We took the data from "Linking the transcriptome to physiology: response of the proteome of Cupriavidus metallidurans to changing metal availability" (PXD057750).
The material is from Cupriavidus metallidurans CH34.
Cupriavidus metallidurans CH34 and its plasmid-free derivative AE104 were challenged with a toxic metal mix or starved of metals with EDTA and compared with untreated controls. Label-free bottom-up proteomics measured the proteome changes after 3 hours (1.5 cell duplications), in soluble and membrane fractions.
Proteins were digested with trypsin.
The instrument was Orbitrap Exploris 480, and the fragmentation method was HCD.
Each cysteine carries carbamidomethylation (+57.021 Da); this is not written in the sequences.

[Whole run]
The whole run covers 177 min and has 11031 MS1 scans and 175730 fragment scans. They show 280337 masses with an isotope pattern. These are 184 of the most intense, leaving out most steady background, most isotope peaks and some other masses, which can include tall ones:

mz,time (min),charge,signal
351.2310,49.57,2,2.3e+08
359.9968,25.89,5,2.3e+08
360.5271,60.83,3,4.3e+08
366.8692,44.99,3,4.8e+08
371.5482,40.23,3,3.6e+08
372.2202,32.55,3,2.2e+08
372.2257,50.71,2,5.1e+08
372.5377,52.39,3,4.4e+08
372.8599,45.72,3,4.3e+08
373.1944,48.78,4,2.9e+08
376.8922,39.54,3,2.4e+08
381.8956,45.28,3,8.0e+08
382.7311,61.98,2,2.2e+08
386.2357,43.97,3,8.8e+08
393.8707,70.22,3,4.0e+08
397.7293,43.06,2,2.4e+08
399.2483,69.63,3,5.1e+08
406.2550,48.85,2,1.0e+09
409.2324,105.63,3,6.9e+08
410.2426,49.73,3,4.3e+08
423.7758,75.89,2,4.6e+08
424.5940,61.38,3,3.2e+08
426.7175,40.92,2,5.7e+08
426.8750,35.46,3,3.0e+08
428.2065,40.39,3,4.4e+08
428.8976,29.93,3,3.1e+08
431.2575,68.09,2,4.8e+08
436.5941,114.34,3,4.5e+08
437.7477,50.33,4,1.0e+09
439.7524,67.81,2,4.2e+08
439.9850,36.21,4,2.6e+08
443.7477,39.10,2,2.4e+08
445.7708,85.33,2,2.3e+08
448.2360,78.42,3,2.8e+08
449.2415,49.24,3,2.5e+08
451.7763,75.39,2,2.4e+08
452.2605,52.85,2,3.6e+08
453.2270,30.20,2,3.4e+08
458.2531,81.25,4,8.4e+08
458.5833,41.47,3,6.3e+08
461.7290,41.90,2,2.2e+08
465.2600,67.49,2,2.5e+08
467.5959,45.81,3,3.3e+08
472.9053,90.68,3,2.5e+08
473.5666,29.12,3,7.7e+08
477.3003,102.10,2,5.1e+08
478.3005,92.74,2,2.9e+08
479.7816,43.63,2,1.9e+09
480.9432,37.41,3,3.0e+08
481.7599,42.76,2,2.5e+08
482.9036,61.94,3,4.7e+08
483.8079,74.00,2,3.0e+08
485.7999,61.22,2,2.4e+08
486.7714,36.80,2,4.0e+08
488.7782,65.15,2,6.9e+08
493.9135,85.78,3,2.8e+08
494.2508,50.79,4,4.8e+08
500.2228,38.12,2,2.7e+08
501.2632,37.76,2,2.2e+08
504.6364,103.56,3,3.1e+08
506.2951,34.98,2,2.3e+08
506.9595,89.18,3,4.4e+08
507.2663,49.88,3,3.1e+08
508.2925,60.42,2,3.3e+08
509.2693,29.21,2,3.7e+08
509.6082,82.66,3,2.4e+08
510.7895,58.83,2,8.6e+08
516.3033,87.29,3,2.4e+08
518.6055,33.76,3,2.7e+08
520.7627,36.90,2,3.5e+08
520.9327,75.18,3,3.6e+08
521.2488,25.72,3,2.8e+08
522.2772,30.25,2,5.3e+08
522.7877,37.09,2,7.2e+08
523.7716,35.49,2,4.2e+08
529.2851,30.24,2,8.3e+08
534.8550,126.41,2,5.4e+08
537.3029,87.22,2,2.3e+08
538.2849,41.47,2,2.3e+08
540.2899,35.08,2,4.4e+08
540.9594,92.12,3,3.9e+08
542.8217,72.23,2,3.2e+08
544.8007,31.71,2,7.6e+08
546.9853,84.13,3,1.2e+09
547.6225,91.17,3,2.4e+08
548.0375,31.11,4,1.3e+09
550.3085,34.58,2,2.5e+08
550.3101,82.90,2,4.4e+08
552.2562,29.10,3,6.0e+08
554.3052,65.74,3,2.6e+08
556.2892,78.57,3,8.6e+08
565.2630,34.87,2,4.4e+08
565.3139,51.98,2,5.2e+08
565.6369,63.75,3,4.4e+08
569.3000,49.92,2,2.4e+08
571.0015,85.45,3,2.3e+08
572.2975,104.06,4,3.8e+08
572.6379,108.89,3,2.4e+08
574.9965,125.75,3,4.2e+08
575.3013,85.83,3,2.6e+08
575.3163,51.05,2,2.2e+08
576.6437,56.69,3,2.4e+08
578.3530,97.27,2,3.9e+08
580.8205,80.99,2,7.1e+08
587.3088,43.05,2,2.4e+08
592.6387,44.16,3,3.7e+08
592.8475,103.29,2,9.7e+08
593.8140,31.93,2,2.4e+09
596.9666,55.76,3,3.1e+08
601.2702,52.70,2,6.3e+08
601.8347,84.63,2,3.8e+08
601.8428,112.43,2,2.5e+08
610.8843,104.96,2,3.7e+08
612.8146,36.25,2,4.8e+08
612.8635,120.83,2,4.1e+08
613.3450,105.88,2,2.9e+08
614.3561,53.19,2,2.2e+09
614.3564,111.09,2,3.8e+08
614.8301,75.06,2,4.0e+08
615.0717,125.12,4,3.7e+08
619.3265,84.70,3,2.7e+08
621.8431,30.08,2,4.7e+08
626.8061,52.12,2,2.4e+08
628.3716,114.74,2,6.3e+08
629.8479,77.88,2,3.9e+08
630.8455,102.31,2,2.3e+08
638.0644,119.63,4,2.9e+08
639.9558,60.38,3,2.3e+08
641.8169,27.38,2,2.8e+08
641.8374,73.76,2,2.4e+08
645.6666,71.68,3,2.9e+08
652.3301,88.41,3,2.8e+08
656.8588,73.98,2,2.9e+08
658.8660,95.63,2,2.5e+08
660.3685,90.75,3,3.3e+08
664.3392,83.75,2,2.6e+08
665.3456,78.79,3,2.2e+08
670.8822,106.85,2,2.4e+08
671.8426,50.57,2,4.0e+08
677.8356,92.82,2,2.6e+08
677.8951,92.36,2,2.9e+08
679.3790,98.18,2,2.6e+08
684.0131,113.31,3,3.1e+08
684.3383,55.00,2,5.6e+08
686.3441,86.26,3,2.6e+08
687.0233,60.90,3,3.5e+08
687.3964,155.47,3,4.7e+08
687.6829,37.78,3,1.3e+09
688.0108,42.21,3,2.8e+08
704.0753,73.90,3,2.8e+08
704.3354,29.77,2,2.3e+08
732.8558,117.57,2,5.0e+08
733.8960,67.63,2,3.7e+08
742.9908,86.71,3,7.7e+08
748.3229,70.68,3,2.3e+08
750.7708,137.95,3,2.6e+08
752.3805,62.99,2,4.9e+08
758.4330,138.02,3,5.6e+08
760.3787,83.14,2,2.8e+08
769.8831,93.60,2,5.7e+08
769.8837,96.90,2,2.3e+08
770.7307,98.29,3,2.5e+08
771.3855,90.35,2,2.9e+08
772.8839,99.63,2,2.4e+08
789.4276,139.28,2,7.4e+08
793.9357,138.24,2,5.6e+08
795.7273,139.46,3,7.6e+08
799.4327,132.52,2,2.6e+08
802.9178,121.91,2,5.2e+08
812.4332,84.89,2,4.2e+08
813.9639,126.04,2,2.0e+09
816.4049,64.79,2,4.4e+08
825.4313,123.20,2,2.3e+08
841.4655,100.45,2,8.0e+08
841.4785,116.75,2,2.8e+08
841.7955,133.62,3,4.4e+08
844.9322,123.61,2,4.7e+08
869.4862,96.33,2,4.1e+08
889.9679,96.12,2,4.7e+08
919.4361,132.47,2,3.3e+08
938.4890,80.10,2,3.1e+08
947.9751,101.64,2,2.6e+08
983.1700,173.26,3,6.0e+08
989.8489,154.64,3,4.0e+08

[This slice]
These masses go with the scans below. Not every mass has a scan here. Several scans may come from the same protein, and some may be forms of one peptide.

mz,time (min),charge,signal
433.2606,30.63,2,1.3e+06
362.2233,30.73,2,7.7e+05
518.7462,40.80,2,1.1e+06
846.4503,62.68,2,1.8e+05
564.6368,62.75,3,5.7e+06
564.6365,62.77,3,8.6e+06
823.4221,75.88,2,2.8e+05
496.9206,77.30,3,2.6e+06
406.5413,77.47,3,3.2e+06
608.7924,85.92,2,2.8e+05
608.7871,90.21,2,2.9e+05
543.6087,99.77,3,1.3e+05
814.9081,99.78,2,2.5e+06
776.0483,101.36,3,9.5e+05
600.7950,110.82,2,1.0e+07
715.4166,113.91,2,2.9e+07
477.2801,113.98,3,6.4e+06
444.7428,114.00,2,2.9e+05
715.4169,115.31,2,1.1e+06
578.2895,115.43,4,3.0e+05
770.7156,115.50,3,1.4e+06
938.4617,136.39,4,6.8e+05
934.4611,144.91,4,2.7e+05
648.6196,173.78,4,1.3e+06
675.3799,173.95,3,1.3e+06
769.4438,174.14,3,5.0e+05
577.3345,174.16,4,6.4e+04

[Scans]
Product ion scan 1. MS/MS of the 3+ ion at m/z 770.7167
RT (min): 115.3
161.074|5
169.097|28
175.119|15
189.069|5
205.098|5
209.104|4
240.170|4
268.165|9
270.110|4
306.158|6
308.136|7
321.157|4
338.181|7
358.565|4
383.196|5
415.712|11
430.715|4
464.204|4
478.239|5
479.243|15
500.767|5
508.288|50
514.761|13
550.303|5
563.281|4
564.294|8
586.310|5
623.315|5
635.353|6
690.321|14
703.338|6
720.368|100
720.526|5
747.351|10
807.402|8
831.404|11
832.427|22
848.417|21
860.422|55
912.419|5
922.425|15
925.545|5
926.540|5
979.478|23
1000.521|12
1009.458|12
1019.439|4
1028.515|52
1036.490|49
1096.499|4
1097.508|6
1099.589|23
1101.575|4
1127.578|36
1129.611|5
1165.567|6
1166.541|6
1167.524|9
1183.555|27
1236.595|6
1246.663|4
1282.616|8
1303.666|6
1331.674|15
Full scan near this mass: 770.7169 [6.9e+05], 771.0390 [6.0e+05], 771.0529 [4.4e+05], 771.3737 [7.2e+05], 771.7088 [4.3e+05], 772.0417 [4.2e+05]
Interpreted peaks:
* 161.074 = int. GM-CO
* 169.097 = int. PA
* 175.119 = y1
* 189.069 = int. GM
* 205.098 = int. FG
* 268.165 = int. GLP
* 270.110 = int. PDG
* 321.157 = y2-NH3
* 338.181 = y2
* 415.712 = y7-H2O++
* 430.715 = b8++
* 478.239 = b4
* 479.243 = b9++
* 508.288 = y4
* 514.761 = b10++
* 564.294 = b11++
* 623.315 = y5
* 690.321 = b6
* 703.338 = y6-NH3
* 720.368 = y6
* 747.351 = b7
* 831.404 = y7-NH3
* 832.427 = a8
* 848.417 = y7
* 860.422 = b8
* 979.478 = y8
* 1000.521 = a10
* 1028.515 = b10
* 1036.490 = y9
* 1099.589 = a11
* 1127.578 = b11
* 1166.541 = y10-NH3
* 1183.555 = y10
* 1282.616 = y11
* 1331.674 = b13
Possible peptides:
  ASYRPDGLPAVFGMQPDGLYR (confidence 99%)

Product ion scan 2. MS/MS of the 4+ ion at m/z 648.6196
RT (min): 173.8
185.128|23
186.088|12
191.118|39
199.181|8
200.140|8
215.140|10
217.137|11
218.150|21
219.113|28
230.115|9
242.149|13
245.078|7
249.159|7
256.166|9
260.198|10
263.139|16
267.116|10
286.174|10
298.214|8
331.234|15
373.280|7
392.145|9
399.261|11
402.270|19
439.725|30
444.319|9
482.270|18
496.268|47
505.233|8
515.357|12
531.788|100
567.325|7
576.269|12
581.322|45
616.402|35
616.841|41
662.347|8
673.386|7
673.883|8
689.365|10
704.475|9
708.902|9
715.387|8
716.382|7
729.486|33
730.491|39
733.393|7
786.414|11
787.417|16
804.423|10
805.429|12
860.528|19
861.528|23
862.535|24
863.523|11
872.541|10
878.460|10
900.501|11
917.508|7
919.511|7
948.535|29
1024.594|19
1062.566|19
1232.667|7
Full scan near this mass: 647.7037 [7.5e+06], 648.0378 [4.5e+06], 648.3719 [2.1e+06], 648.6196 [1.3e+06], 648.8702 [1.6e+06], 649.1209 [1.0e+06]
Interpreted peaks:
* 242.149 = int. GLA
* 256.166 = int. ALA
* 260.198 = y2
* 298.214 = int. IAI
* 373.280 = y3
* 392.145 = int. DEF
* 439.725 = b8++
* 444.319 = y4
* 496.268 = b9++
* 505.233 = int. IDEF
* 531.788 = b10++
* 581.322 = b11++
* 616.841 = b12++
* 673.386 = b13++
* 673.883 = b13++ isotope
* 704.475 = y6
* 708.902 = b14++
* 878.460 = b8
* 948.535 = y8
* 1062.566 = b10
* 1232.667 = b12
Possible peptides:
  ERGHVLEGLAVALANIDEFIAIIK (confidence 99%)
Likely co-fragmented peptide: AFTTQLAALYMLTLALAK [z=3] - y2 218.150, b2 219.113, y3 331.234, y4 402.270, y5 515.357, y6 616.402, b6 662.347, y7 729.486, b7 733.393, b8 804.423, y8 860.528, b9 917.508

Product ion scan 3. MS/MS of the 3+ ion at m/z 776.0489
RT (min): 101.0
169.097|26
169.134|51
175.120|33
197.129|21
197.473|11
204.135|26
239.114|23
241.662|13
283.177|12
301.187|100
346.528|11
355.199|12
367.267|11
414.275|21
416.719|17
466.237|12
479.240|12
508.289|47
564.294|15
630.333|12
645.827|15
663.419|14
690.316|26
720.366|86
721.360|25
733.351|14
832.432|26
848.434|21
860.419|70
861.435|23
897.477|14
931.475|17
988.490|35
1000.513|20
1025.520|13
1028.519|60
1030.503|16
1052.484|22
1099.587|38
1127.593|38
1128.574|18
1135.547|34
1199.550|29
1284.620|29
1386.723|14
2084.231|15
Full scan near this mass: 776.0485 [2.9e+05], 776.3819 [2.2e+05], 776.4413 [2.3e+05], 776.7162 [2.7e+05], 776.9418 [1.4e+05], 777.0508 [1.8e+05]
Relative to scan 1, this peptide measures about 16.00 Da heavier. Shared peaks include scan 1's b9++, b10, b11, b11++, y1, y4, y6 and y7. Shifted by that mass: scan 1's y9 to 1052.484, y10 to 1199.550.
Interpreted peaks:
* 175.120 = y1
* 479.240 = b9++
* 508.289 = y4
* 564.294 = b11++
* 690.316 = b6
* 720.366 = y6
* 832.432 = a8
* 848.434 = y7
* 860.419 = b8
* 988.490 = y9-CH4SO
* 1028.519 = b10
* 1052.484 = y9
* 1099.587 = a11
* 1127.593 = b11
* 1135.547 = y10-CH4SO
* 1199.550 = y10
Possible peptides:
  ASYRPDGLPAVFGM[+15.9949]QPDGLYR (confidence 99%)

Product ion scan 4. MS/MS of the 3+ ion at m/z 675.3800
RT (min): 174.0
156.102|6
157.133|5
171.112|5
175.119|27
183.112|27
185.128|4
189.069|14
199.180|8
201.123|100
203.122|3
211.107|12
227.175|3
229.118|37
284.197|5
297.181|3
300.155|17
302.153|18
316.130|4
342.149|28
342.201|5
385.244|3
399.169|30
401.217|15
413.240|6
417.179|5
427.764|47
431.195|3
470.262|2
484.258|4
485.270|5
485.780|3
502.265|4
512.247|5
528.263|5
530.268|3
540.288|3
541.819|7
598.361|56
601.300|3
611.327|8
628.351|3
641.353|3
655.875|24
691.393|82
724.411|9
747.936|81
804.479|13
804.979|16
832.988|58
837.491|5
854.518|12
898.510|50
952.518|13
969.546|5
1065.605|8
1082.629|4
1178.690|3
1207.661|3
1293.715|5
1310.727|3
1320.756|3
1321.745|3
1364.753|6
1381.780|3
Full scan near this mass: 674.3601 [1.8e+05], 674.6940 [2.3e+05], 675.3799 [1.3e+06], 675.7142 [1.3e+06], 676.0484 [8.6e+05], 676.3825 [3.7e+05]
Interpreted peaks:
* 157.133 = int. IA-CO
* 171.112 = int. GL
* 175.119 = y1
* 185.128 = int. IA
* 189.069 = int. MG
* 199.180 = int. LI-CO
* 201.123 = a2
* 211.107 = b2-H2O
* 227.175 = int. LI
* 229.118 = b2
* 284.197 = int. GLI
* 300.155 = int. IAD
* 302.153 = int. MGL
* 342.149 = b3-H2O
* 342.201 = int. DLL
* 399.169 = b4-H2O
* 401.217 = y3
* 413.240 = int. LIAD
* 417.179 = b4
* 427.764 = y7++
* 530.268 = b5
* 540.288 = y4-NH3
* 541.819 = y9++
* 598.361 = y10++
* 611.327 = y5-NH3
* 628.351 = y5
* 655.875 = y11++
* 691.393 = y12++
* 724.411 = y6-NH3
* 747.936 = y13++
* 804.479 = y14++
* 804.979 = y14++ isotope
* 832.988 = y15++
* 837.491 = y7-NH3
* 854.518 = y7
* 898.510 = y16++
* 952.518 = y8-NH3
* 969.546 = y8
* 1065.605 = y9-NH3
* 1082.629 = y9
* 1178.690 = y10-NH3
* 1293.715 = y11-NH3
* 1364.753 = y12-NH3
* 1381.780 = y12
Possible peptides:
  EVMGLIADLLDILARPER (confidence 99%)

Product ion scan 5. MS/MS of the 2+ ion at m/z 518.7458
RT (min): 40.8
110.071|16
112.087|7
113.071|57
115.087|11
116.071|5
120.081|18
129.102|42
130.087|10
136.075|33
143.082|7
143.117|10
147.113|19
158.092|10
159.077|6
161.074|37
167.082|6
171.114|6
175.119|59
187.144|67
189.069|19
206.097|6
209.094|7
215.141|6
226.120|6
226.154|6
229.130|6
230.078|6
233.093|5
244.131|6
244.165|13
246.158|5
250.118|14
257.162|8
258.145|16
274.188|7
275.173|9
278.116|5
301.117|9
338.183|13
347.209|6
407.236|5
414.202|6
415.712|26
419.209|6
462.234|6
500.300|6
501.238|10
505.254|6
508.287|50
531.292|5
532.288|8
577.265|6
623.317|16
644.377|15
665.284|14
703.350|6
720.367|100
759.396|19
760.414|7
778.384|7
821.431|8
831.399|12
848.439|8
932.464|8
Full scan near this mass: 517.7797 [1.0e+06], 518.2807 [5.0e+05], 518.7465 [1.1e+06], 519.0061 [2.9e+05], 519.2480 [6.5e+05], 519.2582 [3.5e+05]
Compared with scan 1, the neutral mass is about 1273.65 Da lighter. Shared peaks include scan 1's y1, y2, y4, y5 and y6.
Interpreted peaks:
* 112.087 = imm R-NH3
* 136.075 = imm Y
* 143.117 = int. GL-CO
* 158.092 = y1-NH3
* 161.074 = a2
* 171.114 = int. GL
* 175.119 = y1
* 189.069 = b2
* 226.120 = int. QP
* 338.183 = y2
* 415.712 = y7-H2O++
* 508.287 = y4
* 623.317 = y5
* 703.350 = y6-NH3
* 720.367 = y6
* 831.399 = y7-NH3
Possible peptides:
  GMQPDGLYR (confidence 99%)

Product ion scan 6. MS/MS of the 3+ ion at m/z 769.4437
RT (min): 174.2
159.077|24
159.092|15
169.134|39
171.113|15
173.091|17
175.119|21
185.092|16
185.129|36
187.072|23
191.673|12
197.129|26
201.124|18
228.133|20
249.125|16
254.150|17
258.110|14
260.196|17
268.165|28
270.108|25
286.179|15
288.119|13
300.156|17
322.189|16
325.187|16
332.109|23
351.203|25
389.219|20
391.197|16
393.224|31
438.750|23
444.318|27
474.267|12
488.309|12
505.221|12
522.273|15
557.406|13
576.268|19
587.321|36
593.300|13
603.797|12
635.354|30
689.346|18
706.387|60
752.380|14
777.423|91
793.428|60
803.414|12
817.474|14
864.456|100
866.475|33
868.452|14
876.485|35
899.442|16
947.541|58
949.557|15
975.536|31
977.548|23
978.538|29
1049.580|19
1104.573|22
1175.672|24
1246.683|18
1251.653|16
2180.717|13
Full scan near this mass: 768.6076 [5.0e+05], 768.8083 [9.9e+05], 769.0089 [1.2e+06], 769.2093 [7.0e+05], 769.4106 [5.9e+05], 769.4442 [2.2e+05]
Against scan 2, the neutral mass is about 285.14 Da lighter. Recurring here: scan 2's y2 and y4. Moved by the same mass, divided by the ion's charge: that scan's b10 to 777.423 (b8 here), b10++ to 389.219 (b8++ here), b11++ to 438.750 (b9++ here), b12 to 947.541 (b10 here), b12++ to 474.267 (b10++ here).
Interpreted peaks:
* 260.196 = y2
* 300.156 = int. LEG
* 389.219 = b8++
* 438.750 = b9++
* 444.318 = y4
* 474.267 = b10++
* 557.406 = y5
* 593.300 = b6
* 706.387 = b7
* 777.423 = b8
* 793.428 = b16-NH3++
* 876.485 = b9
* 947.541 = b10
* 1175.672 = y10
* 1246.683 = y11
Possible peptides:
  GHVLEGLAVALANIDEFIAIIK (confidence 90%)
Likely co-fragmented peptide: GVPVATFAIGEAGAANAALHAIATLATTDDALASALEAFR [z=5] - y1 175.119, b3 254.150, y2 322.189, y3 393.224, y5 635.354, y8 864.456

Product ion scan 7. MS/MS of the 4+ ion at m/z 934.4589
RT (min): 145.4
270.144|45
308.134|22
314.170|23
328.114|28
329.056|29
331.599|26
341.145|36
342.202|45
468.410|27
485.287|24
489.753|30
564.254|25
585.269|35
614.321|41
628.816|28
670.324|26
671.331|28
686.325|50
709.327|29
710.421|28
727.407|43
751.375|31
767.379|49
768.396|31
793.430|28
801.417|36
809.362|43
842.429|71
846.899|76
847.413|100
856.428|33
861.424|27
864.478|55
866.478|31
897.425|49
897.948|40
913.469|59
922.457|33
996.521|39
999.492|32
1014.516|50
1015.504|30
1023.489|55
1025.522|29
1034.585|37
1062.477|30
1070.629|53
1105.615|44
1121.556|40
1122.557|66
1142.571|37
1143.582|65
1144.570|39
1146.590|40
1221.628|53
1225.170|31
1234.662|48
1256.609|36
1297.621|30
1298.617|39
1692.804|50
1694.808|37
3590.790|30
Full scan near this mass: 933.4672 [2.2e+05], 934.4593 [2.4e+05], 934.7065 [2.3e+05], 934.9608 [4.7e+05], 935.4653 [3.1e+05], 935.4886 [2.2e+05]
Interpreted peaks:
* 341.145 = int. PQD
* 342.202 = int. DLI
* 485.287 = b4
* 585.269 = y5
* 614.321 = b5
* 670.324 = int. PQDMVV
* 727.407 = b6
* 809.362 = y7
* 846.899 = y15++
* 897.425 = y16++
* 922.457 = y8
* 996.521 = b9-NH3
* 1023.489 = y9
* 1122.557 = y10
* 1142.571 = b10
* 1221.628 = y11
* 1298.617 = b23-NH3++
* 1692.804 = y15
Possible peptides:
  RSQIELNATELDTEDLITPQDMVVTLSHSGYMK (confidence 90%)

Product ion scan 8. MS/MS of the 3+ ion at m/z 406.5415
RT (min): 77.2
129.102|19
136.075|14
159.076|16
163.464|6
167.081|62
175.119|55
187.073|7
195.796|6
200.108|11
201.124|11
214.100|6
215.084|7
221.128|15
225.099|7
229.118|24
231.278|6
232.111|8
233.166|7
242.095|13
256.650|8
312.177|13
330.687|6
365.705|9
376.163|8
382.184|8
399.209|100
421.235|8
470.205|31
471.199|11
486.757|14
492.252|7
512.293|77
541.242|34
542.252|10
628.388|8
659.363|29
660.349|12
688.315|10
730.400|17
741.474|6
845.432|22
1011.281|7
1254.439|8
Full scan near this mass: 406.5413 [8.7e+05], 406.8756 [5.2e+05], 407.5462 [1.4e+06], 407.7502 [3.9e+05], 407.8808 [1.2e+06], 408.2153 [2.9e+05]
Interpreted peaks:
* 159.076 = int. DA-CO
* 175.119 = y1
* 187.073 = int. DA
* 200.108 = y3++
* 201.124 = int. LS
* 225.099 = int. SH
* 229.118 = int. LD
* 232.111 = a2
* 242.095 = b2-H2O
* 256.650 = y4++
* 312.177 = y2
* 365.705 = y6++
* 382.184 = y3-NH3
* 399.209 = y3
* 470.205 = b4-H2O
* 512.293 = y4
* 541.242 = b5-H2O
* 659.363 = y5
* 688.315 = b6-H2O
* 730.400 = y6
* 845.432 = y7
Possible peptides:
  QMLDAFLSHR (confidence 99%)

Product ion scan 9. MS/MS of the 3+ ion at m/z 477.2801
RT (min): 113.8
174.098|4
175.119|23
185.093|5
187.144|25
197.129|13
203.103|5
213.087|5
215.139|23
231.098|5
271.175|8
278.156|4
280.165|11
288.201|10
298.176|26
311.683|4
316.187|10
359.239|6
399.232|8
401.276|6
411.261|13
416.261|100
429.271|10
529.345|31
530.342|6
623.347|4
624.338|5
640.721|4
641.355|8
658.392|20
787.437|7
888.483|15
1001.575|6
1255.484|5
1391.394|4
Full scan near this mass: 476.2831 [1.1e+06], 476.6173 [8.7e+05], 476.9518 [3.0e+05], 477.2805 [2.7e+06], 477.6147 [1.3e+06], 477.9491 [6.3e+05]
Interpreted peaks:
* 175.119 = y1
* 185.093 = int. TT-H2O
* 187.144 = a2
* 197.129 = b2-H2O
* 203.103 = int. TT
* 213.087 = int. TE-H2O
* 215.139 = b2
* 231.098 = int. TE
* 271.175 = y2-NH3
* 288.201 = y2
* 298.176 = b3-H2O
* 316.187 = b3
* 359.239 = y3
* 399.232 = y4-NH3
* 401.276 = a4
* 411.261 = b4-H2O
* 416.261 = y4
* 429.271 = b4
* 529.345 = y5
* 641.355 = y6-NH3
* 658.392 = y6
* 787.437 = y7
* 888.483 = y8
* 1001.575 = y9
Possible peptides:
  ITTIITEELGAIR (confidence 99%)

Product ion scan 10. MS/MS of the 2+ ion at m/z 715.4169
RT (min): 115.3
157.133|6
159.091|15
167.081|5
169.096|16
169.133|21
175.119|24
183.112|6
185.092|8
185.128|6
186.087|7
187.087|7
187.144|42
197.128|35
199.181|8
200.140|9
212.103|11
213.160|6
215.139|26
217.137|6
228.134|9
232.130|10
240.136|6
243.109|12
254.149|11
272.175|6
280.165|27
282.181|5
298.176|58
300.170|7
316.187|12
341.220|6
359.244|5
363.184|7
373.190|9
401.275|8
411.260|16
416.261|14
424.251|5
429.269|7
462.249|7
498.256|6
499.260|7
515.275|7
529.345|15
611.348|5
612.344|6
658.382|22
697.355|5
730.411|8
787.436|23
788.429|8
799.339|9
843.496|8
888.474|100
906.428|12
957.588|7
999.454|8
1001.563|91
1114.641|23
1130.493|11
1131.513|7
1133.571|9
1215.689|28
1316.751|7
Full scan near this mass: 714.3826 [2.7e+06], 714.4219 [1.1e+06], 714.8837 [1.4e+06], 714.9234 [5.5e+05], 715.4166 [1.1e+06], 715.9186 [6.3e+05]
The same neutral mass as scan 9, at another charge, but 2 min later. Recurring here: that scan's y1, y3, y4, y5, y6, y7, y8 and y9.
Interpreted peaks:
* 157.133 = int. AI-CO
* 175.119 = y1
* 185.128 = int. AI
* 187.144 = a2
* 197.128 = b2-H2O
* 215.139 = b2
* 298.176 = b3-H2O
* 316.187 = b3
* 359.244 = y3
* 401.275 = a4
* 411.260 = b4-H2O
* 416.261 = y4
* 429.269 = b4
* 529.345 = y5
* 658.382 = y6
* 787.436 = y7
* 888.474 = y8
* 1001.563 = y9
* 1114.641 = y10
* 1215.689 = y11
* 1316.751 = y12
Possible peptides:
  ITTIITEELGAIR (confidence 99%)

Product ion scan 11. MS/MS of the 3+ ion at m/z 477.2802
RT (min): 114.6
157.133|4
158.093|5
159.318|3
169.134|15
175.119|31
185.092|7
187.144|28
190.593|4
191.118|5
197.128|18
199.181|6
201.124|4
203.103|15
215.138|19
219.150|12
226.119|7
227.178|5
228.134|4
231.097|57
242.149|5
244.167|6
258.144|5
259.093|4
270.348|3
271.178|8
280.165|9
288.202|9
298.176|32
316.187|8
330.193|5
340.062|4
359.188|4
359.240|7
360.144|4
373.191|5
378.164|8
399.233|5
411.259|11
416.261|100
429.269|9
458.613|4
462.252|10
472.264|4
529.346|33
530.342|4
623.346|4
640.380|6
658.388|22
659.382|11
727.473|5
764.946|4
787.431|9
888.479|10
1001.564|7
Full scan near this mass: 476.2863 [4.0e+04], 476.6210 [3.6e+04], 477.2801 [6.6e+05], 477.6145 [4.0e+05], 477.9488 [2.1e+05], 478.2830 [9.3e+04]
Same precursor as scan 9. Recurring here: scan 9's y2, y3, y4, y5, y6, y7, y8 and y9.
Interpreted peaks:
* 158.093 = y1-NH3
* 175.119 = y1
* 185.092 = int. TT-H2O
* 187.144 = a2
* 197.128 = b2-H2O
* 199.181 = int. II-CO
* 203.103 = int. TT
* 215.138 = b2
* 227.178 = int. II
* 231.097 = int. TE
* 242.149 = int. LGA
* 259.093 = int. EE
* 271.178 = y2-NH3
* 288.202 = y2
* 298.176 = b3-H2O
* 316.187 = b3
* 359.240 = y3
* 399.233 = y4-NH3
* 411.259 = b4-H2O
* 416.261 = y4
* 429.269 = b4
* 529.346 = y5
* 640.380 = y6-H2O
* 658.388 = y6
* 787.431 = y7
* 888.479 = y8
* 1001.564 = y9
Possible peptides:
  ITTIITEELGAIR (confidence 99%)

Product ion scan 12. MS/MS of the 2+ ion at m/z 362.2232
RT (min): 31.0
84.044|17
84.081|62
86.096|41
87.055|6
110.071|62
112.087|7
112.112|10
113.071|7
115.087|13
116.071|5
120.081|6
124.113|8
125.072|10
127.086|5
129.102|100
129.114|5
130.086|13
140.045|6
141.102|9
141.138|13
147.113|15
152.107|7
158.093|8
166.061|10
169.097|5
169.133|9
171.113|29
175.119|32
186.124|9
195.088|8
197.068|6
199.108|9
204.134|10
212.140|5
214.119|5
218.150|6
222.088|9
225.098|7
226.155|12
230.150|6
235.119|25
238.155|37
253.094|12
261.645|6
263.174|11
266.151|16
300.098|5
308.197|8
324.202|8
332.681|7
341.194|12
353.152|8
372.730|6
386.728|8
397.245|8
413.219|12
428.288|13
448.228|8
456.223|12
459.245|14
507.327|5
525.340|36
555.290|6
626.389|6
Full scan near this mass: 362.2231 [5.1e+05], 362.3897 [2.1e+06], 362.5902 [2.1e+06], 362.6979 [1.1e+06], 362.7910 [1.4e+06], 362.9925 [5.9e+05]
Interpreted peaks:
* 84.081 = imm K-NH3
* 86.096 = imm L/I
* 129.102 = y1-H2O
* 130.086 = y1-NH3
* 147.113 = y1
* 171.113 = a2
* 199.108 = b2
* 218.150 = y2
* 263.174 = y5++
* 428.288 = y4
* 525.340 = y5
* 626.389 = y6
Possible peptides:
  PTPPIAK (confidence 80%)

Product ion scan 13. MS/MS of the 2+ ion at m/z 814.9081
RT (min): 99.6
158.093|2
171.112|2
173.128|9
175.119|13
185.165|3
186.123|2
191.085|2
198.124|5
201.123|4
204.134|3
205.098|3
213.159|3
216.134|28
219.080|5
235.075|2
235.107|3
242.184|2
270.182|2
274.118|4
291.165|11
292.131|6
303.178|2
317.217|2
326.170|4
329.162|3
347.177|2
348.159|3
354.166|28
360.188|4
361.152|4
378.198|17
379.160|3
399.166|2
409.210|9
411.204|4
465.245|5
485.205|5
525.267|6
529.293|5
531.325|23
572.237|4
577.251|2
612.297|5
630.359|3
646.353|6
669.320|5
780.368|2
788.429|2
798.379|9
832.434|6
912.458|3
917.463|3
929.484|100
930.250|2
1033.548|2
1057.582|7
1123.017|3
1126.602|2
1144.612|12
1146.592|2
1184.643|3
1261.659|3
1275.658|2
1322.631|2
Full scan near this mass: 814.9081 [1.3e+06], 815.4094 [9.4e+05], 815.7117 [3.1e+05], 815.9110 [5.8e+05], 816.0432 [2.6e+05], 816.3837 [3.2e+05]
Interpreted peaks:
* 158.093 = y1-NH3
* 171.112 = int. GL
* 175.119 = y1
* 185.165 = int. LV-CO
* 191.085 = int. MS-CO
* 198.124 = int. SK-H2O
* 213.159 = int. LV
* 216.134 = int. SK
* 219.080 = int. MS
* 270.182 = int. GLV
* 326.170 = a3
* 329.162 = int. MSK-H2O
* 347.177 = int. MSK
* 354.166 = b3
* 399.166 = int. PWD
* 465.245 = y8++
* 485.205 = b4
* 529.293 = y9++
* 531.325 = y5
* 572.237 = b5
* 646.353 = y6
* 832.434 = y7
* 912.458 = y8-NH3
* 929.484 = y8
* 1057.582 = y9
* 1126.602 = y10-H2O
* 1144.612 = y10
* 1275.658 = y11
Possible peptides:
  [-17.0265]-QELMSKPWDSGLVR (confidence 99%)

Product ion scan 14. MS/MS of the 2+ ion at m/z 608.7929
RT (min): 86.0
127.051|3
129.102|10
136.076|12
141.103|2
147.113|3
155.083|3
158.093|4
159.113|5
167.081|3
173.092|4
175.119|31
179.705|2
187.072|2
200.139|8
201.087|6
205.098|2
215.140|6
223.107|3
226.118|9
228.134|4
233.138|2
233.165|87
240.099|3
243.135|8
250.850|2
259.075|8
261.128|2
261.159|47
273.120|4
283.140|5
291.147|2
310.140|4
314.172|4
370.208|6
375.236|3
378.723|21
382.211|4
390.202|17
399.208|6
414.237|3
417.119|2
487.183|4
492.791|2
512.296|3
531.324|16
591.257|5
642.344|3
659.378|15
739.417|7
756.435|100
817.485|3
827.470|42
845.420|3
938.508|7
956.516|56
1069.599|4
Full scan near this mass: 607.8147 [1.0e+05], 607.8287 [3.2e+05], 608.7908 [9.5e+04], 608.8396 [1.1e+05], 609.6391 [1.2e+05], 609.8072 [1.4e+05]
Against scan 8, this peptide measures about 1.03 Da lighter. The peaks in common include scan 8's y1, y3, y4 and y7.
Interpreted peaks:
* 158.093 = y1-NH3
* 175.119 = y1
* 259.075 = b2
* 399.208 = y3
* 487.183 = b4
* 512.296 = y4
* 642.344 = y5-NH3
* 845.420 = y7
Possible peptides:
  [-17.0265]-QM[+15.9949]LDAFLSHR (confidence 90%)

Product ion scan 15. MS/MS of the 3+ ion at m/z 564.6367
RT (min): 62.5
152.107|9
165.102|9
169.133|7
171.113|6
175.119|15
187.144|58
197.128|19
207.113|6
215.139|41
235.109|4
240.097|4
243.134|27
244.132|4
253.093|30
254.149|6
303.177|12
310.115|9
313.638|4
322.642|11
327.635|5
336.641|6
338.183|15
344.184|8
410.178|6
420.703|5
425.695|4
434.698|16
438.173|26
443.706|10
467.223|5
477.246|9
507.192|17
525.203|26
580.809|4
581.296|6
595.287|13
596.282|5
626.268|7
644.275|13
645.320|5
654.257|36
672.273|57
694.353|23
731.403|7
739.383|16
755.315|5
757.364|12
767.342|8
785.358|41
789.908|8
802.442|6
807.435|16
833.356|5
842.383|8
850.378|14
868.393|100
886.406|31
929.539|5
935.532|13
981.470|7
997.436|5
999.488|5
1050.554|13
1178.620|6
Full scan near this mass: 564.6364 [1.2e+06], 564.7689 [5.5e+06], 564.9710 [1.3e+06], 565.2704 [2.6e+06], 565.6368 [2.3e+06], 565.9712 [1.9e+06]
Interpreted peaks:
* 175.119 = y1
* 187.144 = a2
* 197.128 = b2-H2O
* 215.139 = b2
* 254.149 = b3-H2O
* 338.183 = y2
* 467.223 = y3
* 580.809 = y9-H2O++
* 581.296 = y9-NH3++
* 595.287 = y4
* 645.320 = y10-H2O++
* 694.353 = y5
* 739.383 = y12++
* 757.364 = b7
* 789.908 = y13++
* 807.435 = y6
* 935.532 = y7
* 1050.554 = y8
* 1178.620 = y9
Possible peptides:
  LTGLEQDKIVQEYR (confidence 99%)

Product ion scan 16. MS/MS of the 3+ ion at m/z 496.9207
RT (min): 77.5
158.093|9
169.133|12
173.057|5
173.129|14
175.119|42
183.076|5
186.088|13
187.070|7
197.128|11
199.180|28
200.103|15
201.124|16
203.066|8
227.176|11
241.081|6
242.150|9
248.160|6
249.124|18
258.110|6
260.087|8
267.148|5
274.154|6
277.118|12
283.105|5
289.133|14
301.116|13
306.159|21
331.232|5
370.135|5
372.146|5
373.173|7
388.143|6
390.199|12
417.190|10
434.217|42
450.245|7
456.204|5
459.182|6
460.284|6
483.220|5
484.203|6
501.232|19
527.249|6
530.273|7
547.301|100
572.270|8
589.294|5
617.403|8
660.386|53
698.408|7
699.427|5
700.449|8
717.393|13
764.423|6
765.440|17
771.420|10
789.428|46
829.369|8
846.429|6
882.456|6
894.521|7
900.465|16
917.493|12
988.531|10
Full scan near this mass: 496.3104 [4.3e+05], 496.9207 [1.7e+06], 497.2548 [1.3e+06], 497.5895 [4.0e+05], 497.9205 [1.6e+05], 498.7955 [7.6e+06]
Interpreted peaks:
* 158.093 = y1-NH3
* 173.057 = int. DG
* 173.129 = a2
* 175.119 = y1
* 186.088 = int. GQ
* 199.180 = int. IL-CO
* 200.103 = int. QA
* 201.124 = b2
* 203.066 = int. SD
* 227.176 = int. IL
* 242.150 = int. LQ
* 258.110 = int. QE
* 260.087 = int. SDG
* 274.154 = y4++
* 289.133 = y2-NH3
* 301.116 = int. DGQ
* 306.159 = y2
* 373.173 = b4
* 388.143 = int. SDGQ
* 417.190 = y3-NH3
* 434.217 = y3
* 450.245 = y7-H2O++
* 483.220 = b5-H2O
* 484.203 = b5-NH3
* 501.232 = b5
* 530.273 = y4-NH3
* 547.301 = y4
* 572.270 = b6
* 660.386 = y5
* 771.420 = y6-H2O
* 789.428 = y6
* 829.369 = b8
* 900.465 = y7-NH3
* 917.493 = y7
* 988.531 = y8
Possible peptides:
  LSDGQAQEILQMR (confidence 99%)

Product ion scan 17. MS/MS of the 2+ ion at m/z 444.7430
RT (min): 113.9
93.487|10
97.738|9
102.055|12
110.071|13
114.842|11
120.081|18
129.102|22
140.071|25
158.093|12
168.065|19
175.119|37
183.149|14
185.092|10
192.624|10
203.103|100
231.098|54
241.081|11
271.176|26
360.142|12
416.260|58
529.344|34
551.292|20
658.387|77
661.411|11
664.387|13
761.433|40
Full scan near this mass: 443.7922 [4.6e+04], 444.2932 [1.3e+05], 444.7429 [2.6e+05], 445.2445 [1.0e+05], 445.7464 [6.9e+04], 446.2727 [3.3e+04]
Compared with scan 9, this peptide measures about 541.35 Da lighter. The two peak together, so the shorter may have broken off the longer in the ion source. The peaks in common include that scan's y1, y4, y5 and y6.
Interpreted peaks:
* 102.055 = imm E
* 158.093 = y1-NH3
* 175.119 = y1
* 203.103 = a2
* 231.098 = b2
* 271.176 = y2-NH3
* 360.142 = b3
* 416.260 = y4
* 529.344 = y5
* 658.387 = y6
Possible peptides:
  TEELGAIR (confidence 98%)

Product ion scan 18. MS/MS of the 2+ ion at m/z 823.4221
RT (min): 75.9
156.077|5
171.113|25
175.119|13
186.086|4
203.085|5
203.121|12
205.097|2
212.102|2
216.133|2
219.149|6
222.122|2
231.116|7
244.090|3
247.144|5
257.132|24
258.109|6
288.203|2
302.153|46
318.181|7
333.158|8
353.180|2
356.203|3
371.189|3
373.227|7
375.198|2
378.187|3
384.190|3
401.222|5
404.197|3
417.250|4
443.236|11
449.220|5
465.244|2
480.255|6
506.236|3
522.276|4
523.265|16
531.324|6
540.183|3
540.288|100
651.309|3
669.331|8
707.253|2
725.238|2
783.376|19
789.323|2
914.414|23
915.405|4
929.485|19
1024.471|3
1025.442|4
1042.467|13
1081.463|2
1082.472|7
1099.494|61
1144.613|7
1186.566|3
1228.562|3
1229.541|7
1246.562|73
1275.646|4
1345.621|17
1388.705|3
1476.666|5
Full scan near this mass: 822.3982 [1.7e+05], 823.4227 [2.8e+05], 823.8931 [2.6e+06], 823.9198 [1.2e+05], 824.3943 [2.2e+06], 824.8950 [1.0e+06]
Against scan 13, the neutral mass is about 17.03 Da heavier. The peaks in common include that scan's y1, y5, y8, y8++, y10 and y11. Shifted by that mass: that scan's b3 to 371.189.
Interpreted peaks:
* 175.119 = y1
* 258.109 = b2
* 353.180 = b3-H2O
* 371.189 = b3
* 465.244 = y8++
* 531.324 = y5
* 929.485 = y8
* 1144.613 = y10
* 1275.646 = y11
Possible peptides:
  QELMSKPWDSGLVR (confidence 90%)
Likely co-fragmented peptide: VAMVFGQMNEPPGNR [z=2] - b2 171.113, b3 302.153, b4 401.222, y4 443.236, y5 540.288, y6 669.331, y7 783.376, y8 914.414, y9 1042.467, y10 1099.494, y11 1246.562, y12 1345.621, y13 1476.666

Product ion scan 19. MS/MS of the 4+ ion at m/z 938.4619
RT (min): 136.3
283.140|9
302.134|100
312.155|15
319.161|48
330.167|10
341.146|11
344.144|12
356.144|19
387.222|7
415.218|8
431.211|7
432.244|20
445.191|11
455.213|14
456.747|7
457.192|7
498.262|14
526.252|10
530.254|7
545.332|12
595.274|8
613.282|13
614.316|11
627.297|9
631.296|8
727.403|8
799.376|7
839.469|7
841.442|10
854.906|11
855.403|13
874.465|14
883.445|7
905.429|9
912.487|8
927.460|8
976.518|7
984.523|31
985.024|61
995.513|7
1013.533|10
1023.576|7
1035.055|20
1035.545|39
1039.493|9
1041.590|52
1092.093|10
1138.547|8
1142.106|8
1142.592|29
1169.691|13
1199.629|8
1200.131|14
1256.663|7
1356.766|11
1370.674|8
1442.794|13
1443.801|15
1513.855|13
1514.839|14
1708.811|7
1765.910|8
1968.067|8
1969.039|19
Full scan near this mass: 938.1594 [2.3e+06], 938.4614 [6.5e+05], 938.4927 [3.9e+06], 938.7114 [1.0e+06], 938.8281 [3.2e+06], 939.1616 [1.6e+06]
Relative to scan 7, the neutral mass is about 16.01 Da heavier. Shared peaks include scan 7's b5, b6 and b10. Moved by the same mass, divided by the ion's charge: scan 7's y9 to 1039.493, y10 to 1138.547, y15 to 1708.811, y15++ to 854.906, y16++ to 905.429.
Interpreted peaks:
* 456.747 = b8++
* 498.262 = b9-H2O++
* 614.316 = b5
* 727.403 = b6
* 841.442 = b7
* 854.906 = y15++
* 855.403 = y15++ isotope
* 905.429 = y16++
* 912.487 = b8
* 995.513 = b9-H2O
* 1013.533 = b9
* 1039.493 = y9
* 1138.547 = y10
* 1142.592 = b10
* 1370.674 = b12
* 1708.811 = y15
Possible peptides:
  RSQIELNATELDTEDLITPQDMVVTLSHSGYM[+15.9949]K (confidence 90%)

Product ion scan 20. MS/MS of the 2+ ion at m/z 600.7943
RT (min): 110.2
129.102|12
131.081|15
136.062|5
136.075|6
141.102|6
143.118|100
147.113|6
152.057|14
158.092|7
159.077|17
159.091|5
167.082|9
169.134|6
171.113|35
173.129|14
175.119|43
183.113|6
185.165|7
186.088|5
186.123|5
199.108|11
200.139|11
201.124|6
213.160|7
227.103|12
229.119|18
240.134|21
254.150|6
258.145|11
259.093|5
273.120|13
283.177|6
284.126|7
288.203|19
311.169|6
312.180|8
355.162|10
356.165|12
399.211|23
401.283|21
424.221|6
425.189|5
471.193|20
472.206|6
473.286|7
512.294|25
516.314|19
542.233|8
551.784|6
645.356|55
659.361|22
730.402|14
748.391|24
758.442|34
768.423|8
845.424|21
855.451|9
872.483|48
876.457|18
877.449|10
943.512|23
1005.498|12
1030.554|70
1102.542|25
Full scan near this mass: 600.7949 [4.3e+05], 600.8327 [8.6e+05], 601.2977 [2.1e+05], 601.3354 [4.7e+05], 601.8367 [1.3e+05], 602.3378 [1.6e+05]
Compared with scan 14, the neutral mass is about 16.00 Da lighter. The peaks in common include scan 14's y1, y3, y4 and y7. Shifted by that mass: that scan's b4 to 471.193.
Interpreted peaks:
* 158.092 = y1-NH3
* 175.119 = y1
* 312.180 = y2
* 356.165 = b3
* 399.211 = y3
* 471.193 = b4
* 512.294 = y4
* 542.233 = b5
* 659.361 = y5
* 730.402 = y6
* 845.424 = y7
Possible peptides:
  [-17.0265]-QMLDAFLSHR (confidence 99%)
Likely co-fragmented peptide: GISANIEDLLR [z=2] - b2 171.113, b3 258.145, y2 288.203, y4 516.314, y5 645.356, y6 758.442, y7 872.483, y9 1030.554

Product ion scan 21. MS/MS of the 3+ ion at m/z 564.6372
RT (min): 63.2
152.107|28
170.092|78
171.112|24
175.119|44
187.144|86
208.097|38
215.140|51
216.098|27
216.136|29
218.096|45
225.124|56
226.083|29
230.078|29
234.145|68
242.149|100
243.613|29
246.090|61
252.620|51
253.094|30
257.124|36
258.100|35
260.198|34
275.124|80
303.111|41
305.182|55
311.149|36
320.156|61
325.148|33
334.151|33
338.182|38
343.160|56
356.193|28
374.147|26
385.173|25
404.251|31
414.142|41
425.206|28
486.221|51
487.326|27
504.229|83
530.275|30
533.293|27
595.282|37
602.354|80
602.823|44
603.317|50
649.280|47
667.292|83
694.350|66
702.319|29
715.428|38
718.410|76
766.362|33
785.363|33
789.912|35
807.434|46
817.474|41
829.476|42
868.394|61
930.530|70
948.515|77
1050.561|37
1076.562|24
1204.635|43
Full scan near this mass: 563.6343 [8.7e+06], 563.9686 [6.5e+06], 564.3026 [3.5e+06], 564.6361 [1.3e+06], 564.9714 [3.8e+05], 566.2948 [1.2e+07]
Same precursor as scan 15. Shared peaks include scan 15's b2, y1, y2, y4, y5, y6, y8 and y13++.
Interpreted peaks:
* 175.119 = y1
* 187.144 = a2
* 215.140 = b2
* 338.182 = y2
* 595.282 = y4
* 694.350 = y5
* 789.912 = y13++
* 807.434 = y6
* 1050.561 = y8
Possible peptides:
  LTGLEQDKIVQEYR (confidence 99%)

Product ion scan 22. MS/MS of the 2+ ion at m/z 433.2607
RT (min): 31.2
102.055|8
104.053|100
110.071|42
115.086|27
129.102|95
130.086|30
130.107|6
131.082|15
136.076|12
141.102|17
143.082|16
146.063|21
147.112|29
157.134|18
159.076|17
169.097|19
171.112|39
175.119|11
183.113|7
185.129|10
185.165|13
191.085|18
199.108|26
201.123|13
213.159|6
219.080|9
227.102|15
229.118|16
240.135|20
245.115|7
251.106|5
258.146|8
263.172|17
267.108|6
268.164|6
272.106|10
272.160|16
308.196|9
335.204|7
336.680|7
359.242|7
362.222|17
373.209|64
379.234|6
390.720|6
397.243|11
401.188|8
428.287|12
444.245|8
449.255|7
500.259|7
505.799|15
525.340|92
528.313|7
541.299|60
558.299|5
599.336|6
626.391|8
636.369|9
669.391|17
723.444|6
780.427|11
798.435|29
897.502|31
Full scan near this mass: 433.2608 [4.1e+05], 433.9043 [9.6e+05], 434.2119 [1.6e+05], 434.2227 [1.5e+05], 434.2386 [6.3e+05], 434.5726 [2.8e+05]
Interpreted peaks:
* 115.086 = a2
* 129.102 = y1-H2O
* 130.086 = y1-NH3
* 130.107 = y1-H2O isotope
* 143.082 = b2
* 147.112 = y1
* 201.123 = y2-NH3
* 240.135 = b3
* 263.172 = y5++
* 308.196 = int. PPI
* 362.222 = y7++
* 379.234 = int. PPIA
* 428.287 = y4
* 525.340 = y5
* 626.391 = y6
* 723.444 = y7
Possible peptides:
  AAPTPPIAK (confidence 99%)
Likely co-fragmented peptide: MSAIVEKPAPEK [z=3] - b2 219.080, y3 373.209, y4 444.245, y5 541.299, y6 669.391, y7 798.435, y8 897.502

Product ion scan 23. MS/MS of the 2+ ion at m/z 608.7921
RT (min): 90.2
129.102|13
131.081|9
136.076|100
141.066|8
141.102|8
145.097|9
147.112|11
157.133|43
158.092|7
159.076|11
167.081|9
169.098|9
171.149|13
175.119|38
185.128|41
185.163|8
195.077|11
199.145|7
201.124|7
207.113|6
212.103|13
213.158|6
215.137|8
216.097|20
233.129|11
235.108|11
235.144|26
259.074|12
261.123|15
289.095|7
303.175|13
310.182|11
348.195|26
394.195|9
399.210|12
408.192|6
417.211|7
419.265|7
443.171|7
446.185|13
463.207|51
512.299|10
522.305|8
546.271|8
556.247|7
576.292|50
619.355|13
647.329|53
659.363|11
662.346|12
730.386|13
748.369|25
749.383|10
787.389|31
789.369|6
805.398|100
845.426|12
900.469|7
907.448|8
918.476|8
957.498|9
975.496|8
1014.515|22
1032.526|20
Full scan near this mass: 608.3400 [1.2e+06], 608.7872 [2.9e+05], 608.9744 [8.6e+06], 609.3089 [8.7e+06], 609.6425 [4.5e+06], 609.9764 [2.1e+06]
Same precursor as scan 14, but 4 min later. Recurring here: scan 14's b2, y1, y3, y4 and y7.
Interpreted peaks:
* 158.092 = y1-NH3
* 175.119 = y1
* 195.077 = b2-CH4SO
* 259.074 = b2
* 399.210 = y3
* 512.299 = y4
* 659.363 = y5
* 845.426 = y7
Possible peptides:
  [-17.0265]-QM[+15.9949]LDAFLSHR (confidence 90%)

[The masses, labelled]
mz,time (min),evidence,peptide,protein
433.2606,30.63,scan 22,AAPTPPIAK,gyrA
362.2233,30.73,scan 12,PTPPIAK (uncertain),"gyrA, if the peptide is right"
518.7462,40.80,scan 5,GMQPDGLYR,gyrA
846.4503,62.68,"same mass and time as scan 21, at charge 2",LTGLEQDKIVQEYR,gyrA
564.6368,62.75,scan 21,LTGLEQDKIVQEYR,gyrA
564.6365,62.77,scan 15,LTGLEQDKIVQEYR,gyrA
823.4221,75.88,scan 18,QELMSKPWDSGLVR,gyrA
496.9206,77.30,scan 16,LSDGQAQEILQMR,gyrA
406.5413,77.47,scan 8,QMLDAFLSHR,gyrA
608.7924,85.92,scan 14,[-17.0265]-QM[+15.9949]LDAFLSHR,gyrA
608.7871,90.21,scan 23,[-17.0265]-QM[+15.9949]LDAFLSHR,gyrA
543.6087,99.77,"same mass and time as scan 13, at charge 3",[-17.0265]-QELMSKPWDSGLVR,gyrA
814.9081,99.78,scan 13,[-17.0265]-QELMSKPWDSGLVR,gyrA
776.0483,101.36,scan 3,ASYRPDGLPAVFGM[+15.9949]QPDGLYR,gyrA
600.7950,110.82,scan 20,[-17.0265]-QMLDAFLSHR,gyrA
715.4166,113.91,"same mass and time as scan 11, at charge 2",ITTIITEELGAIR,gyrA
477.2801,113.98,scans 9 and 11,ITTIITEELGAIR,gyrA
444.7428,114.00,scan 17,TEELGAIR,gyrA
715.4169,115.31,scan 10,ITTIITEELGAIR,gyrA
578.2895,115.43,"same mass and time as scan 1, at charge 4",ASYRPDGLPAVFGMQPDGLYR,gyrA
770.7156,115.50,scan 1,ASYRPDGLPAVFGMQPDGLYR,gyrA
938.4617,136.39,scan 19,RSQIELNATELDTEDLITPQDMVVTLSHSGYM[+15.9949]K,gyrA
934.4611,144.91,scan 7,RSQIELNATELDTEDLITPQDMVVTLSHSGYMK,gyrA
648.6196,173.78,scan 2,ERGHVLEGLAVALANIDEFIAIIK,gyrA
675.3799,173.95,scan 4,EVMGLIADLLDILARPER,gyrA
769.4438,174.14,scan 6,GHVLEGLAVALANIDEFIAIIK,gyrA
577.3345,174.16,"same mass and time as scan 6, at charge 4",GHVLEGLAVALANIDEFIAIIK,gyrA

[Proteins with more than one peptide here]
- Scans 1, 2, 3, 4, 5, 6, 7, 8, 9, 10, 11, 13, 14, 15, 16, 17, 18, 19, 20, 21, 22 and 23: 13 peptides of DNA gyrase subunit A (gyrA, Q1LQH7). These scans cover residues 349-358, 375-421, 436-469, 473-517 and 525-557 of its 897 residues. Scan 12 may belong here too.